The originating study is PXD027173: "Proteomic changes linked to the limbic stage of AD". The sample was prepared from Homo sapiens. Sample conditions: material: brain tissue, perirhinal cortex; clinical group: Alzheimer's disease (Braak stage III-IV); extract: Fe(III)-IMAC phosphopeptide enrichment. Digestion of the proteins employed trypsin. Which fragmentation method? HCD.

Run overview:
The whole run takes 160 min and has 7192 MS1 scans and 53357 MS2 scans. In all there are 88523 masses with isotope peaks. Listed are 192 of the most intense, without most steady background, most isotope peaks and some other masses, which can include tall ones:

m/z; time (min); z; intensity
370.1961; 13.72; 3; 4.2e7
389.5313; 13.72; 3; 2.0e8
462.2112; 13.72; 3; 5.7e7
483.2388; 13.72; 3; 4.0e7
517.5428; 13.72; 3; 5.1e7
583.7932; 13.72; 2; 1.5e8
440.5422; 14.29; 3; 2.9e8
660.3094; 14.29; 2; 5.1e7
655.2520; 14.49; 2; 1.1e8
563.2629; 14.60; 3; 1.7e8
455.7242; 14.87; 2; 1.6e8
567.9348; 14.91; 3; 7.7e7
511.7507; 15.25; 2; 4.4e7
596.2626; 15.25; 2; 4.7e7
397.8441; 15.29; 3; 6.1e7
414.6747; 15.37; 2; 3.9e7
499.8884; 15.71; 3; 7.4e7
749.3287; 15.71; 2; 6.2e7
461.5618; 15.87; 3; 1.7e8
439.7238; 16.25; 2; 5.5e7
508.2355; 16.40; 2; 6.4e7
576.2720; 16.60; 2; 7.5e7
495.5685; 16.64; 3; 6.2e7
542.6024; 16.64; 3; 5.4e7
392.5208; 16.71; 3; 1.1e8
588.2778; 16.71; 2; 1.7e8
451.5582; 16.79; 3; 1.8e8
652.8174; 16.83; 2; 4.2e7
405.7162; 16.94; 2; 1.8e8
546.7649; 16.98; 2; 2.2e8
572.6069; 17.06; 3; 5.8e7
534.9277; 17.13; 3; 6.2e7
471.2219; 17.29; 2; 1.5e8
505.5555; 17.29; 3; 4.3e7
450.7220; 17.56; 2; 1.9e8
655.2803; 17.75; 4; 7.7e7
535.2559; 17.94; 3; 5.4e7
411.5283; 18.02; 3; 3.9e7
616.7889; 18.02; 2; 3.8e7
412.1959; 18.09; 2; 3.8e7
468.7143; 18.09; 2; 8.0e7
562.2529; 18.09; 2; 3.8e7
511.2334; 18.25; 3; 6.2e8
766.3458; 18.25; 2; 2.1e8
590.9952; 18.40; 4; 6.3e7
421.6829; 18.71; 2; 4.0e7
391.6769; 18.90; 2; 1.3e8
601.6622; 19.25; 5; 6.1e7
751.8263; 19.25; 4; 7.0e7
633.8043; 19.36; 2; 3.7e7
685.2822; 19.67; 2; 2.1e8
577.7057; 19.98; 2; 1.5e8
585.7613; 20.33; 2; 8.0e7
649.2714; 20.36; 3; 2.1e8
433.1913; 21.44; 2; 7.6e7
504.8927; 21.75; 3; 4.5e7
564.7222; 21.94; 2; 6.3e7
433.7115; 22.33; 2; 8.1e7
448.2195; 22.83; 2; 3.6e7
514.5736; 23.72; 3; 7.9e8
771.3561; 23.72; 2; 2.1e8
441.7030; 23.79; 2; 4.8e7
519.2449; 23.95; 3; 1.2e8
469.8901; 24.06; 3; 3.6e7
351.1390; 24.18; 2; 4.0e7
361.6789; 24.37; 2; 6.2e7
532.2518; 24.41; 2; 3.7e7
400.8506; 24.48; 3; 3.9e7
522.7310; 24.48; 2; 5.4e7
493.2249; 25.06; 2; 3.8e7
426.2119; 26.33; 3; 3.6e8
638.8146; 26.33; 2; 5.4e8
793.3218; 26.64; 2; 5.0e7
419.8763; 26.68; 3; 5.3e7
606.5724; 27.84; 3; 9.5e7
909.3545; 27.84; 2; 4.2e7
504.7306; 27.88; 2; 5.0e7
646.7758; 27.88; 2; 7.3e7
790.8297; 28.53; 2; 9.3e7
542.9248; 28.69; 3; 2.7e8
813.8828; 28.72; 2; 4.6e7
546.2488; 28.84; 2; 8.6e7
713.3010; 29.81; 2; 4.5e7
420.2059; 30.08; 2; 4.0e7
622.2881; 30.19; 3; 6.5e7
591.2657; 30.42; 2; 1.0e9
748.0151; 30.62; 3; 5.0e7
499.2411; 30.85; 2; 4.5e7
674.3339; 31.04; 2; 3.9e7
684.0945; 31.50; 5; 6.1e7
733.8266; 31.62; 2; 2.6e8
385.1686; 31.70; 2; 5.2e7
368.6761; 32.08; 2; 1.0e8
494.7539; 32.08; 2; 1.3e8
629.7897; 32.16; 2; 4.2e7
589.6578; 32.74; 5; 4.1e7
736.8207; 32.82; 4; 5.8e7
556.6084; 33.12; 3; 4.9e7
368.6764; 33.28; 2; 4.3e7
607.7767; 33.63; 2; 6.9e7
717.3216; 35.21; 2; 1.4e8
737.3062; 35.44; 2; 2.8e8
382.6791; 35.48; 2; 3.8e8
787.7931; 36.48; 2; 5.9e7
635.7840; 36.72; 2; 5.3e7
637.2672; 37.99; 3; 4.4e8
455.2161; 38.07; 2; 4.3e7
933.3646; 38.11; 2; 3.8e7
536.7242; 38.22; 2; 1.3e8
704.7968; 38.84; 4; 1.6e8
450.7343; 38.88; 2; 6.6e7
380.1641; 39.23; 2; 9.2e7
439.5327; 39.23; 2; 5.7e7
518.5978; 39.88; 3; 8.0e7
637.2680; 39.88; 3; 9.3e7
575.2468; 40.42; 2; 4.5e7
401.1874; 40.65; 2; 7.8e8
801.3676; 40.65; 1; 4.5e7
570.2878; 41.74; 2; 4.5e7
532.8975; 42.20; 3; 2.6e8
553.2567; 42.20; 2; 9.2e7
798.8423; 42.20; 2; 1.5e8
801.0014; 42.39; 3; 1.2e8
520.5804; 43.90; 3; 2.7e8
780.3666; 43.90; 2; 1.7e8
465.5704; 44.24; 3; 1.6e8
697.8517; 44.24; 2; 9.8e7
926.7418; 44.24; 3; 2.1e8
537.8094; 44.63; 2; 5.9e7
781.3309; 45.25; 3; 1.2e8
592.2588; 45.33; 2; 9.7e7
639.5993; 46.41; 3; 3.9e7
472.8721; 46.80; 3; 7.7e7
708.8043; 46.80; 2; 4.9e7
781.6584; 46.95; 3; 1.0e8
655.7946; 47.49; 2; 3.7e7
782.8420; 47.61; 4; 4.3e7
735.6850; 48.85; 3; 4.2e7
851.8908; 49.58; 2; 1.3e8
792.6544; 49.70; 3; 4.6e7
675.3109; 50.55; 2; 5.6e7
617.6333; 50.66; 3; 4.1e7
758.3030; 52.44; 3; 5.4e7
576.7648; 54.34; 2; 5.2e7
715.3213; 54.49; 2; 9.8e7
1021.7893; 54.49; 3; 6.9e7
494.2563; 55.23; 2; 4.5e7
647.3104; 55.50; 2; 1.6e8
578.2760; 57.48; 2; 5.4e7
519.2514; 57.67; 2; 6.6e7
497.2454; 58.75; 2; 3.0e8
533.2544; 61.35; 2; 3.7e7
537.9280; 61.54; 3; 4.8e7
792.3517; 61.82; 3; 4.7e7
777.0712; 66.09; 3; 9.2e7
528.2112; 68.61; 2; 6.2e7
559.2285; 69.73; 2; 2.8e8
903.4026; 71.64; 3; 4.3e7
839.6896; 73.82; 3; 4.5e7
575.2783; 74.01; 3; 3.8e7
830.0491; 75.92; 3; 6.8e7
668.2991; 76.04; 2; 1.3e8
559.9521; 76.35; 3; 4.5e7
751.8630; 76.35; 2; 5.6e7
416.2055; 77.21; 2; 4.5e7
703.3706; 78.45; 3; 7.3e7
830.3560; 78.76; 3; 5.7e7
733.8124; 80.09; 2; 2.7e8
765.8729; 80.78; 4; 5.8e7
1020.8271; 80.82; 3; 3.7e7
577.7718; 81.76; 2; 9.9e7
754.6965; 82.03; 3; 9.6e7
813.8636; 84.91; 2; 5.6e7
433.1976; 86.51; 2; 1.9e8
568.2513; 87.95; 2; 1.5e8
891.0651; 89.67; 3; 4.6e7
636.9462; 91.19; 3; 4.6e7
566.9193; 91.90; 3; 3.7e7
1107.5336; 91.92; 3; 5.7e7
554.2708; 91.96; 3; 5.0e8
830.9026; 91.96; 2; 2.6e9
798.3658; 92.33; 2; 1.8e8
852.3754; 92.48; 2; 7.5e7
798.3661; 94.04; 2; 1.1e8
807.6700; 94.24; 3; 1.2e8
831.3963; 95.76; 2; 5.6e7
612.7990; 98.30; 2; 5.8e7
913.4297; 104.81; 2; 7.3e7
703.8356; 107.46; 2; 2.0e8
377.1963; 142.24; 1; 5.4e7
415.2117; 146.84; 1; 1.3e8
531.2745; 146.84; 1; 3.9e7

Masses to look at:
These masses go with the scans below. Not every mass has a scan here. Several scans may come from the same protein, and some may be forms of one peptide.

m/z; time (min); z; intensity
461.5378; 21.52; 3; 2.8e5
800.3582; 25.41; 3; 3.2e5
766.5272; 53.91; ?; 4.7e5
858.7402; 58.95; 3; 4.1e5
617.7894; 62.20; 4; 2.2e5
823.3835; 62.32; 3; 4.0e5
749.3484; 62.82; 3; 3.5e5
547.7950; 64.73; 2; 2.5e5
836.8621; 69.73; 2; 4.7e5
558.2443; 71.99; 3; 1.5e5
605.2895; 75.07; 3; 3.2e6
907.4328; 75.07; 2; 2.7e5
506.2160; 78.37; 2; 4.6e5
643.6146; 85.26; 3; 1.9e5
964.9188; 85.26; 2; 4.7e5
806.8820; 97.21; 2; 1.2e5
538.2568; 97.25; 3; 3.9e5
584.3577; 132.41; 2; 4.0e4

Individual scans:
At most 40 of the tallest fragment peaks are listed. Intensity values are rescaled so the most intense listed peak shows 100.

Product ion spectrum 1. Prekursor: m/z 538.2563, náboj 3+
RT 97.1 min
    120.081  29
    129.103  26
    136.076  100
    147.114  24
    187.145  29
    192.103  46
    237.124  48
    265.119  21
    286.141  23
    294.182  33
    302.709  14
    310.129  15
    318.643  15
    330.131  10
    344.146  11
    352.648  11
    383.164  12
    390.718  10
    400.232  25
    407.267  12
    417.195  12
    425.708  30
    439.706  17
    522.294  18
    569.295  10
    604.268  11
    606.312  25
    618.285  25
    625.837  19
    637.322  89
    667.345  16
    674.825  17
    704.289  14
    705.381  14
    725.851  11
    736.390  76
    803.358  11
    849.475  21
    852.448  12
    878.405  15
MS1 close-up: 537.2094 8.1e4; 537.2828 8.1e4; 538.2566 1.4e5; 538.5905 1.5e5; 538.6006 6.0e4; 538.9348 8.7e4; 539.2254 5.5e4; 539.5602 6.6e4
Possible sequences:
  YTIGDIFVHS[Phospho]PQR [0.99]
From: Signal-induced proliferation-associated 1-like protein 2 (SIPA1L2, Q9P2F8)
Peak labels: 400.232 (y3+); 704.289 (y5+); 352.648 (y5++); 803.358 (y6+); 618.285 (y10++); 674.825 (y11++); 265.119 (b2+); 606.312 (y5-H3PO4+); 705.381 (y6-H3PO4+); 852.448 (y7-H3PO4+); 569.295 (y10-H3PO4++); 625.837 (y11-H3PO4++); 237.124 (a2+); 286.141 (int IGD); 120.081 (immonium F); 136.076 (immonium Y)

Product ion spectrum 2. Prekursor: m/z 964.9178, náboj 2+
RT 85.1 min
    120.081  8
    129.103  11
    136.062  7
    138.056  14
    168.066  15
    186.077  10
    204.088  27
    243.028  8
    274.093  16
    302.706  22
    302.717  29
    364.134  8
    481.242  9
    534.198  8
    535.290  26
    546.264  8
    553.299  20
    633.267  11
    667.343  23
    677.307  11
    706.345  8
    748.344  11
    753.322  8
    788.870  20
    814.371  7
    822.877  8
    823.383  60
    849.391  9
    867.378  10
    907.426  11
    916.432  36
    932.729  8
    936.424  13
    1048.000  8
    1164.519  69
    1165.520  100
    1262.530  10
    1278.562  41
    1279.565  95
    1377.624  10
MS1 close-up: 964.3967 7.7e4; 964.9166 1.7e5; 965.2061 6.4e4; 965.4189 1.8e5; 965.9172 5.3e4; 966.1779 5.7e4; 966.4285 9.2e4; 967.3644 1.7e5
Possible sequences:
  SVS[Phospho]PTVNPMSTAMQNER [0.85]
  S[Phospho]VSPTVNPMSTAMQNER [0.10]
From: Bone morphogenetic protein receptor type-2 (BMPR2, Q13873)
Peak labels for the leading candidate: 546.264 (y4+); 677.307 (y5+); 748.344 (y6+); 849.391 (y7+); 936.424 (y8+); 1164.519 (y10+); 1278.562 (y11+); 1377.624 (y12+); 822.877 (y15-H3PO4++); 534.198 (b5-H2O+); 553.299 (b6-H3PO4+); 633.267 (b6-H2O+); 667.343 (b7-H3PO4+)

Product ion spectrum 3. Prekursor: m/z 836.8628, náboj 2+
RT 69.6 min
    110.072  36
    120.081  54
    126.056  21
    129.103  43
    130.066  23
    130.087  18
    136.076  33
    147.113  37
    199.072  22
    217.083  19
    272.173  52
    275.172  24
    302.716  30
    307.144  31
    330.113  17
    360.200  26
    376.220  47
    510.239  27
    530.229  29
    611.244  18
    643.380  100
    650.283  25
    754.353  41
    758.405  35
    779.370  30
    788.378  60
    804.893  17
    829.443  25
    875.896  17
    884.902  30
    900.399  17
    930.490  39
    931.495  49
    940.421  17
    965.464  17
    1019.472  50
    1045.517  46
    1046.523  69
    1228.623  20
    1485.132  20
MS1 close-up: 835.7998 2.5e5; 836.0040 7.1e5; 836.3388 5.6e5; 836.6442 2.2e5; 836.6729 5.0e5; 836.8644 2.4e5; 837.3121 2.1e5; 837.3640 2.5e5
Possible sequences:
  MSES[Phospho]LDTADPAVTGAK [0.60]
  MS[Phospho]ESLDTADPAVTGAK [0.40]
From: Ras-related protein Rab-3A (RAB3A, P20336)
Peak labels for the leading candidate: 147.113 (y1+); 275.172 (y3+); 376.220 (y4+); 643.380 (y7+); 758.405 (y8+); 829.443 (y9+); 930.490 (y10+); 1045.517 (y11+); 129.103 (y1-H2O+); 130.087 (y1-NH3+); 330.113 (b3-H2O+); 530.229 (b5-H3PO4+)

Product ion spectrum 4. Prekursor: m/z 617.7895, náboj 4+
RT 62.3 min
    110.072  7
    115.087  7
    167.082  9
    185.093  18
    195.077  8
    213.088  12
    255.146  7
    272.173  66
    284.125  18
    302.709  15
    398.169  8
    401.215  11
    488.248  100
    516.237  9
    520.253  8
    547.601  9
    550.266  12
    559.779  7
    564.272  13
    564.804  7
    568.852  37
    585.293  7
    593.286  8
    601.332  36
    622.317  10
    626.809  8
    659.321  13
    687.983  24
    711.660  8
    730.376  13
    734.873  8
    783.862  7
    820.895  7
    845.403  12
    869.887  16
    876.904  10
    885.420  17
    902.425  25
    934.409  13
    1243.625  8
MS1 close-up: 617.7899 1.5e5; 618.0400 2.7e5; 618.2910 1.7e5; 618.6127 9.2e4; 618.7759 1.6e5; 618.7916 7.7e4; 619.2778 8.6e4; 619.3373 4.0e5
Possible sequences:
  DPALC[Carbamidomethyl]QHKPLT[Phospho]PQGDELSEPR [0.99]
From: Ubiquitin carboxyl-terminal hydrolase 32 (USP32, Q8NFA0)
Peak labels: 272.173 (y2+); 401.215 (y3+); 488.248 (y4+); 601.332 (y5+); 730.376 (y6+); 845.403 (y7+); 902.425 (y8+); 564.272 (y10++); 213.088 (b2+); 284.125 (b3+); 783.862 (b13++); 869.887 (b15++); 934.409 (b16++); 255.146 (y2-NH3+); 195.077 (b2-H2O+); 1243.625 (b11-H3PO4+); 622.317 (b11-H3PO4++); 734.873 (b13-H3PO4++); 820.895 (b15-H3PO4++); 885.420 (b16-H3PO4++); 185.093 (a2+); 398.169 (int PQGD); 520.253 (int KPLT[Phospho]); 110.072 (immonium H)

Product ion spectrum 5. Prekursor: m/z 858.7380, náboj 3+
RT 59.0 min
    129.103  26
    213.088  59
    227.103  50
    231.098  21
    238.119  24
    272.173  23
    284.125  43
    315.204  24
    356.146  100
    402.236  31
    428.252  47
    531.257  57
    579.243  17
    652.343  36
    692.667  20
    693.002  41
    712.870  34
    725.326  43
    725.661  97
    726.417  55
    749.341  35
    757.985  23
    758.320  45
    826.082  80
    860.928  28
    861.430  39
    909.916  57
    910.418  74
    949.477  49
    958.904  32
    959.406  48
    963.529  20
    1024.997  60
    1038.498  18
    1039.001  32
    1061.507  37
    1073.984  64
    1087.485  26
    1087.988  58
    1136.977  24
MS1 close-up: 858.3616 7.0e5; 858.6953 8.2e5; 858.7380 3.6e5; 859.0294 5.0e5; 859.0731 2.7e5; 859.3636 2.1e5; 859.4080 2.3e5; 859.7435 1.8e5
Possible sequences:
  KAEVPGATGGDS[Phospho]PHLQPAEPPGEPR [0.75]
  KAEVPGAT[Phospho]GGDSPHLQPAEPPGEPR [0.10]
From: Myelin expression factor 2 (MYEF2, Q9P2K5)
Peak labels for the leading candidate: 272.173 (y2+); 652.343 (y6+); 949.477 (y9+); 712.870 (y13++); 1073.984 (y21++); 428.252 (b4+); 749.341 (b15++); 1024.997 (y21-H3PO4++); 826.082 (precursor-H3PO4+++); 284.125 (int PGE)

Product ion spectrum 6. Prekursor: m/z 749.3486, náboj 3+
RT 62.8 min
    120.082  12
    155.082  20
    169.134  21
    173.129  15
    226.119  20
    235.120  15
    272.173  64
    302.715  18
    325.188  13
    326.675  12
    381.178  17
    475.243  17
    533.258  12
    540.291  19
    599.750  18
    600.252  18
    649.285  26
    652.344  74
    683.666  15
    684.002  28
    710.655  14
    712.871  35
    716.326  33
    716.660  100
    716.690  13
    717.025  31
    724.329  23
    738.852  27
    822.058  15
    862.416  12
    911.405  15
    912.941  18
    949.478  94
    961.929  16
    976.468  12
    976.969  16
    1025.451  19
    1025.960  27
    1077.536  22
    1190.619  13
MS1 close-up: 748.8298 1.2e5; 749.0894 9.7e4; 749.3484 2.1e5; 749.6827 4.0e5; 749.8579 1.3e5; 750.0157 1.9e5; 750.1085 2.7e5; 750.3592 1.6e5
Possible sequences:
  VPGATGGDS[Phospho]PHLQPAEPPGEPR [0.70]
  VPGAT[Phospho]GGDSPHLQPAEPPGEPR [0.20]
From: Myelin expression factor 2 (MYEF2, Q9P2K5)
Peak labels for the leading candidate: 272.173 (y2+); 652.344 (y6+); 326.675 (y6++); 949.478 (y9+); 475.243 (y9++); 1077.536 (y10+); 1190.619 (y11+); 712.871 (y13++); 1025.451 (y20++); 716.326 (y21+++); 325.188 (b4+); 649.285 (b13++); 976.468 (y20-H3PO4++); 724.329 (b9-H3PO4+); 169.134 (a2+); 716.690 (precursor-H3PO4+++); 155.082 (int PG); 226.119 (int QP); 235.120 (int PH); 381.178 (int EPPG); 717.025 (precursor-H3PO4+++ isotope); 976.969 (y20-H3PO4++ isotope); 1025.960 (y20++ isotope)

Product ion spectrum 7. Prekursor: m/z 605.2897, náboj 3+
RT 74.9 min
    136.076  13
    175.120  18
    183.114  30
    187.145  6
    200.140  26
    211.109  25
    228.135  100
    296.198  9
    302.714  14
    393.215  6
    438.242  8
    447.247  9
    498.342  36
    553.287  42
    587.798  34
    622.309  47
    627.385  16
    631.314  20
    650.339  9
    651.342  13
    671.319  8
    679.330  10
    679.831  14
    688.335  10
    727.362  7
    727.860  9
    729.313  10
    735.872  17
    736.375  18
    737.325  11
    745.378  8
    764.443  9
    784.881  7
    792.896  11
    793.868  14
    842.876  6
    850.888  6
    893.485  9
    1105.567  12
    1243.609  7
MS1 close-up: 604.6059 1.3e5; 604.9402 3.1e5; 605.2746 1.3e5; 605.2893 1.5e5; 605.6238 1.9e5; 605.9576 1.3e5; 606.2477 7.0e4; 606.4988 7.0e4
Possible sequences:
  LNINSS[Phospho]PDEHEPLLR [0.98]
From: Bone morphogenetic protein receptor type-2 (BMPR2, Q13873)
Peak labels: 175.120 (y1+); 498.342 (y4+); 627.385 (y5+); 764.443 (y6+); 893.485 (y7+); 447.247 (y7++); 1105.567 (y9+); 553.287 (y9++); 737.325 (y12++); 793.868 (y13++); 850.888 (y14++); 228.135 (b2+); 587.798 (y10-H3PO4++); 631.314 (y11-H3PO4++); 688.335 (y12-H3PO4++); 211.109 (b2-NH3+); 200.140 (a2+)

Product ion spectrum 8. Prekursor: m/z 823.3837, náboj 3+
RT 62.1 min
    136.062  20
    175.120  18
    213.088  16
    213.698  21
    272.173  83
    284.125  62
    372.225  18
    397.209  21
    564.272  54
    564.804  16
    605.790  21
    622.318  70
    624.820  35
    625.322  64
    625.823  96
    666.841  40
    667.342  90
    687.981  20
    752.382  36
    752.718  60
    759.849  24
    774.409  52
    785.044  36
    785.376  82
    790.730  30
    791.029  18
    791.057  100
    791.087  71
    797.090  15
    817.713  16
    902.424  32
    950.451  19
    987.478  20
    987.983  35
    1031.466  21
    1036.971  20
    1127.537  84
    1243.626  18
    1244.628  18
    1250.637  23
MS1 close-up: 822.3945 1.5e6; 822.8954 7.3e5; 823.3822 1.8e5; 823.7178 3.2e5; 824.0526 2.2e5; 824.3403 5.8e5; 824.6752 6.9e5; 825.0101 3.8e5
Same neutral mass as scan 4, in a different charge state and at about the same time. Recurring here: scan 4's b2+, b3+, y2+, y8+ and y10++.
Possible sequences:
  DPALC[Carbamidomethyl]QHKPLT[Phospho]PQGDELSEPR [0.90]
From: Ubiquitin carboxyl-terminal hydrolase 32 (USP32, Q8NFA0)
Peak labels: 175.120 (y1+); 272.173 (y2+); 902.424 (y8+); 1127.537 (y10+); 564.272 (y10++); 759.849 (y13++); 785.044 (y20+++); 213.088 (b2+); 284.125 (b3+); 397.209 (b4+); 950.451 (b8+); 605.790 (y11-H3PO4++); 987.478 (y17-H3PO4++); 1243.626 (b11-H3PO4+); 622.318 (b11-H3PO4++); 790.730 (precursor-H3PO4+++); 817.713 (precursor-NH3+++); 785.376 (y20+++ isotope); 987.983 (y17-H3PO4++ isotope); 1244.628 (b11-H3PO4+ isotope)

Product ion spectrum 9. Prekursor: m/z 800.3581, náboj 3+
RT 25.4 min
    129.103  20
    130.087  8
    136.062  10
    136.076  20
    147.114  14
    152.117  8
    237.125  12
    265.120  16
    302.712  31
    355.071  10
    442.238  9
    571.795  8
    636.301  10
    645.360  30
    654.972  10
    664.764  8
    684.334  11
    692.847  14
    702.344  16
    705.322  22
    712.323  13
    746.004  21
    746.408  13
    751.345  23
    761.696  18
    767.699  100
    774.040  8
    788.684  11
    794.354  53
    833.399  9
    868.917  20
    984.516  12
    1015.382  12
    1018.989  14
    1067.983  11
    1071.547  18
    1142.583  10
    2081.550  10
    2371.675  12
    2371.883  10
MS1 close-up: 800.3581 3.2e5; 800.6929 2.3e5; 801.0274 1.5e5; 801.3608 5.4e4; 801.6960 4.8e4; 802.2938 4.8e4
Possible sequences:
  YTGDKAS[Phospho]PDQNASTHTPQSSVK [0.99]
From: Clathrin interactor 1 (CLINT1, Q14677)
Peak labels: 147.114 (y1+); 645.360 (y6+); 746.408 (y7+); 442.238 (y8++); 984.516 (y9+); 1071.547 (y10+); 1142.583 (y11+); 571.795 (y11++); 692.847 (y13++); 1067.983 (y20++); 712.323 (y20+++); 746.004 (y21+++); 265.120 (b2+); 636.301 (b6+); 1015.382 (b9+); 664.764 (b12++); 129.103 (y1-H2O+); 130.087 (y1-NH3+); 684.334 (y13-NH3++); 833.399 (y16-H3PO4++); 868.917 (y17-H3PO4++); 1018.989 (y20-H3PO4++); 705.322 (b7-H3PO4+); 237.125 (a2+); 767.699 (precursor-H3PO4+++); 794.354 (precursor-H2O+++); 136.076 (immonium Y)

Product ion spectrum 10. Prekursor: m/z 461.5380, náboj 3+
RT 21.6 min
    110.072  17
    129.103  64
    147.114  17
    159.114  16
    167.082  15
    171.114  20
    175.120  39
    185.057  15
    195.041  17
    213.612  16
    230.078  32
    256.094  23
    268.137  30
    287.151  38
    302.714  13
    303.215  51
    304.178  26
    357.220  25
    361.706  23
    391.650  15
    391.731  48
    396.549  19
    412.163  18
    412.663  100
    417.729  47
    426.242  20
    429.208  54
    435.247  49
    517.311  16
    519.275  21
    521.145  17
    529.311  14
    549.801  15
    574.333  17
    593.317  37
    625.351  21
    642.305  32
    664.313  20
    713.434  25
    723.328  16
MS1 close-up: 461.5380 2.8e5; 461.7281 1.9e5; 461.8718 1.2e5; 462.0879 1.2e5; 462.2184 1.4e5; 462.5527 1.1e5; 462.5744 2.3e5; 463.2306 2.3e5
Possible sequences:
  DNADSS[Phospho]PVVDKR [0.95]
From: Kinectin (KTN1, Q86UP2)
Peak labels: 175.120 (y1+); 303.215 (y2+); 517.311 (y4+); 713.434 (y6+); 357.220 (y6++); 230.078 (b2+); 391.731 (y7-H3PO4++); 435.247 (y8-H3PO4++)

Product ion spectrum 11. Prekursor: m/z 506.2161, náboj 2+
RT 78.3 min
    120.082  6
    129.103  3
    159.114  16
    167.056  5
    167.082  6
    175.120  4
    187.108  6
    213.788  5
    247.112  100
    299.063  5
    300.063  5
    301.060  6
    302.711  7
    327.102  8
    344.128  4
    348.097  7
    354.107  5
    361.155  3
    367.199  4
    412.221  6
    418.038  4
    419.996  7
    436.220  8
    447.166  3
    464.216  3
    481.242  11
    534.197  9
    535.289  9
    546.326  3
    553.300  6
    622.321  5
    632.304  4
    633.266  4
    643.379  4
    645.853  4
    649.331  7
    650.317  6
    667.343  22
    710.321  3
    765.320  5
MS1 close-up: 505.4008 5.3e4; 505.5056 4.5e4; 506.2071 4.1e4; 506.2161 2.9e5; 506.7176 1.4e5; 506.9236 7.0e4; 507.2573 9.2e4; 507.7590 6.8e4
Possible sequences:
  SVS[Phospho]PTVNPM [0.98]
From: Bone morphogenetic protein receptor type-2 (BMPR2, Q13873)
Peak labels: 247.112 (y2+); 361.155 (y3+); 187.108 (b2+); 354.107 (b3+); 765.320 (b7+); 344.128 (y3-NH3+); 534.197 (b5-H2O+); 553.300 (b6-H3PO4+); 633.266 (b6-H2O+); 667.343 (b7-H3PO4+); 159.114 (a2+); 412.221 (int PTVN)

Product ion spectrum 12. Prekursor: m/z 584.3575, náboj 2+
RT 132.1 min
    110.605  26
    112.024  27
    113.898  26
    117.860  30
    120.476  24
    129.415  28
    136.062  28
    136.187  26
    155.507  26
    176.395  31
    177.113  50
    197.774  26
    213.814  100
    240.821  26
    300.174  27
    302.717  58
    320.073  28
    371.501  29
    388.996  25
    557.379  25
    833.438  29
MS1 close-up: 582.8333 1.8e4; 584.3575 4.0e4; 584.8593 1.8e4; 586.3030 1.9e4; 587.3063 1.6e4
Possible sequences: none found

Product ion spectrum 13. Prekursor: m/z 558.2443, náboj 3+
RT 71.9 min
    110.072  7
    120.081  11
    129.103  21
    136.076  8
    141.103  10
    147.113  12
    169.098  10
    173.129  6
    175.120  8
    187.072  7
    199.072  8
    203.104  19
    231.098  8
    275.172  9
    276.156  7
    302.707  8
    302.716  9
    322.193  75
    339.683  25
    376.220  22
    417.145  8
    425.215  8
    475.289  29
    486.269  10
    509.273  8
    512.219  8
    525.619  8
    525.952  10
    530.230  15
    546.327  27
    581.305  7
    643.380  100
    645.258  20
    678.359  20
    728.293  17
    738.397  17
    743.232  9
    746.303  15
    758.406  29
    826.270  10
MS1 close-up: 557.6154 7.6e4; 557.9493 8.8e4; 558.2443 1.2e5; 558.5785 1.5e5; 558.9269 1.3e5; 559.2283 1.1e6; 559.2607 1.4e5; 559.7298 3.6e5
Possible sequences:
  MSES[Phospho]LDTADPAVTGAK [0.55]
  MS[Phospho]ESLDTADPAVTGAK [0.40]
From: Ras-related protein Rab-3A (RAB3A, P20336)
Peak labels for the leading candidate: 147.113 (y1+); 275.172 (y3+); 376.220 (y4+); 475.289 (y5+); 546.327 (y6+); 643.380 (y7+); 322.193 (y7++); 758.406 (y8+); 743.232 (b6+); 129.103 (y1-H2O+); 417.145 (b4-H3PO4+); 530.230 (b5-H3PO4+); 645.258 (b6-H3PO4+); 746.303 (b7-H3PO4+); 826.270 (b7-H2O+); 141.103 (int PA-CO); 169.098 (int PA); 187.072 (int AD)

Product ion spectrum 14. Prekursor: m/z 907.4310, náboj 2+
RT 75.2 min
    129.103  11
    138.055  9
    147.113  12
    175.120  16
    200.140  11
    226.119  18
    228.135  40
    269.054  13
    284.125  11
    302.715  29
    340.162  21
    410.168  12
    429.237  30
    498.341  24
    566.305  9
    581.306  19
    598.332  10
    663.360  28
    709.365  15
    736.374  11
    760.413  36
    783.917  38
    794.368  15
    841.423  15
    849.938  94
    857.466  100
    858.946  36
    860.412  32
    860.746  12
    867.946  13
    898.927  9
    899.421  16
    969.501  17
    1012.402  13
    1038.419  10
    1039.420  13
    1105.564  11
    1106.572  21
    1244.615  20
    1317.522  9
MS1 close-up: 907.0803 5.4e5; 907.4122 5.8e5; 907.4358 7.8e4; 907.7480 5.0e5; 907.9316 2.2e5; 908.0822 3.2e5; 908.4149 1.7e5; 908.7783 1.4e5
Possible sequences:
  LNINSS[Phospho]PDEHEPLLR [0.45]
  LNINS[Phospho]SPDEHEPLLR [0.45]
From: Bone morphogenetic protein receptor type-2 (BMPR2, Q13873)
Peak labels for the leading candidate: 175.120 (y1+); 498.341 (y4+); 1105.564 (y9+); 228.135 (b2+); 200.140 (a2+); 898.927 (precursor-NH3++); 899.421 (precursor-NH3++ isotope)

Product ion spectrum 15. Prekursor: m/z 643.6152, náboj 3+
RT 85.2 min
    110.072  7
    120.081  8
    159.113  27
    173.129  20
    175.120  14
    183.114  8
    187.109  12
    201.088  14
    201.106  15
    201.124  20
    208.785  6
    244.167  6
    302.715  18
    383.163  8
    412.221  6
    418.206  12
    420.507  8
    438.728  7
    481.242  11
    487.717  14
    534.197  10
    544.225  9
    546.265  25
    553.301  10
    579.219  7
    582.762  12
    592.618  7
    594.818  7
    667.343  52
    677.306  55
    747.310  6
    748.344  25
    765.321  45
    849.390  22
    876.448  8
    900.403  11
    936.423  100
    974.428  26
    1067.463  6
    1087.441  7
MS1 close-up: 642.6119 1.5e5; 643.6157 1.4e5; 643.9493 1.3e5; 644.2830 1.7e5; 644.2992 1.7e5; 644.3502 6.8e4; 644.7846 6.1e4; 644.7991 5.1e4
The same neutral mass as scan 2, at another charge and at about the same time. Recurring here: scan 2's y4+, y5+, y6+, y7+ and y8+.
Possible sequences:
  SVS[Phospho]PTVNPMSTAMQNER [0.90]
  SVSPT[Phospho]VNPMSTAMQNER [0.10]
From: Bone morphogenetic protein receptor type-2 (BMPR2, Q13873)
Peak labels for the leading candidate: 175.120 (y1+); 418.206 (y3+); 546.265 (y4+); 677.306 (y5+); 748.344 (y6+); 849.390 (y7+); 936.423 (y8+); 1067.463 (y9+); 582.762 (y10++); 187.109 (b2+); 765.321 (b7+); 534.197 (b5-H2O+); 553.301 (b6-H3PO4+); 667.343 (b7-H3PO4+); 747.310 (b7-H2O+); 159.113 (a2+); 173.129 (int TV-CO); 183.114 (int TV-H2O); 201.124 (int TV); 412.221 (int PTVN)

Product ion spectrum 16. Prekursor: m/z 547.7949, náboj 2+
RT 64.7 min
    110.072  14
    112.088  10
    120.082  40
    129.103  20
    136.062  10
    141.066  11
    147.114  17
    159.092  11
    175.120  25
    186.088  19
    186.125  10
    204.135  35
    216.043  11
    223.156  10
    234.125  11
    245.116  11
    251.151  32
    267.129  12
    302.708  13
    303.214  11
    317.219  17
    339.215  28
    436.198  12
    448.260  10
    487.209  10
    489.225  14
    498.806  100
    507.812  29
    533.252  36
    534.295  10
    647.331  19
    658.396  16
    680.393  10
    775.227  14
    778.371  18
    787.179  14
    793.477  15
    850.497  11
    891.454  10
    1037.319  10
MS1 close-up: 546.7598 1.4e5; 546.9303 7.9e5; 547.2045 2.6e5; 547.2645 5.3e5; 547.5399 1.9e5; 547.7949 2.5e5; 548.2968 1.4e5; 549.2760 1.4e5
Possible sequences:
  RLS[Phospho]PIMLGK [0.99]
From: Desumoylating isopeptidase 1 (DESI1, Q6ICB0)
Peak labels: 147.114 (y1+); 204.135 (y2+); 317.219 (y3+); 448.260 (y4+); 658.396 (y6+); 647.331 (b5+); 778.371 (b6+); 891.454 (b7+); 129.103 (y1-H2O+); 186.125 (y2-H2O+); 339.215 (b3-H3PO4+); 680.393 (b6-H3PO4+); 793.477 (b7-H3PO4+); 850.497 (b8-H3PO4+); 498.806 (precursor-H3PO4++); 112.088 (immonium R-NH3)

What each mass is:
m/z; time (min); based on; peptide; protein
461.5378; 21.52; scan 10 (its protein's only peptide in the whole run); DNADSS[Phospho]PVVDKR; KTN1 (rests on one peptide)
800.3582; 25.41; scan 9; YTGDKAS[Phospho]PDQNASTHTPQSSVK; CLINT1
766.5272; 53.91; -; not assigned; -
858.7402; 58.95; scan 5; KAEVPGATGGDS[Phospho]PHLQPAEPPGEPR (site uncertain); MYEF2
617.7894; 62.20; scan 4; DPALC[Carbamidomethyl]QHKPLT[Phospho]PQGDELSEPR; USP32
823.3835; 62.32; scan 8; DPALC[Carbamidomethyl]QHKPLT[Phospho]PQGDELSEPR; USP32
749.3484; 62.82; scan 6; VPGATGGDS[Phospho]PHLQPAEPPGEPR (site uncertain); MYEF2
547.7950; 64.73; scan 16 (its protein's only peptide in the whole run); RLS[Phospho]PIMLGK; DESI1 (rests on one peptide)
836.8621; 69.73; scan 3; MSES[Phospho]LDTADPAVTGAK (site uncertain); RAB3A
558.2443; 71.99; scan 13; MSES[Phospho]LDTADPAVTGAK (site uncertain); RAB3A
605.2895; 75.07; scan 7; LNINSS[Phospho]PDEHEPLLR; BMPR2
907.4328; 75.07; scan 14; LNINSS[Phospho]PDEHEPLLR (site uncertain); BMPR2
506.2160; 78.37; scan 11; SVS[Phospho]PTVNPM; BMPR2
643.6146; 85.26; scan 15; SVS[Phospho]PTVNPMSTAMQNER (site uncertain); BMPR2
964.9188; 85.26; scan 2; SVS[Phospho]PTVNPMSTAMQNER (site uncertain); BMPR2
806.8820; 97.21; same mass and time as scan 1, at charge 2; YTIGDIFVHS[Phospho]PQR; SIPA1L2
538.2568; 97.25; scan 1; YTIGDIFVHS[Phospho]PQR; SIPA1L2
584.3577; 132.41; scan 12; not assigned; -

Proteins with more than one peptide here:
- Scans 2, 7, 11, 14 and 15: 3 peptides of Bone morphogenetic protein receptor type-2 (BMPR2, Q13873). These scans cover residues 513-529 and 858-872 of its 1038 residues.
- Scans 5 and 6: 2 peptides of Myelin expression factor 2 (MYEF2, Q9P2K5). These scans cover residues 6-30 of its 600 residues.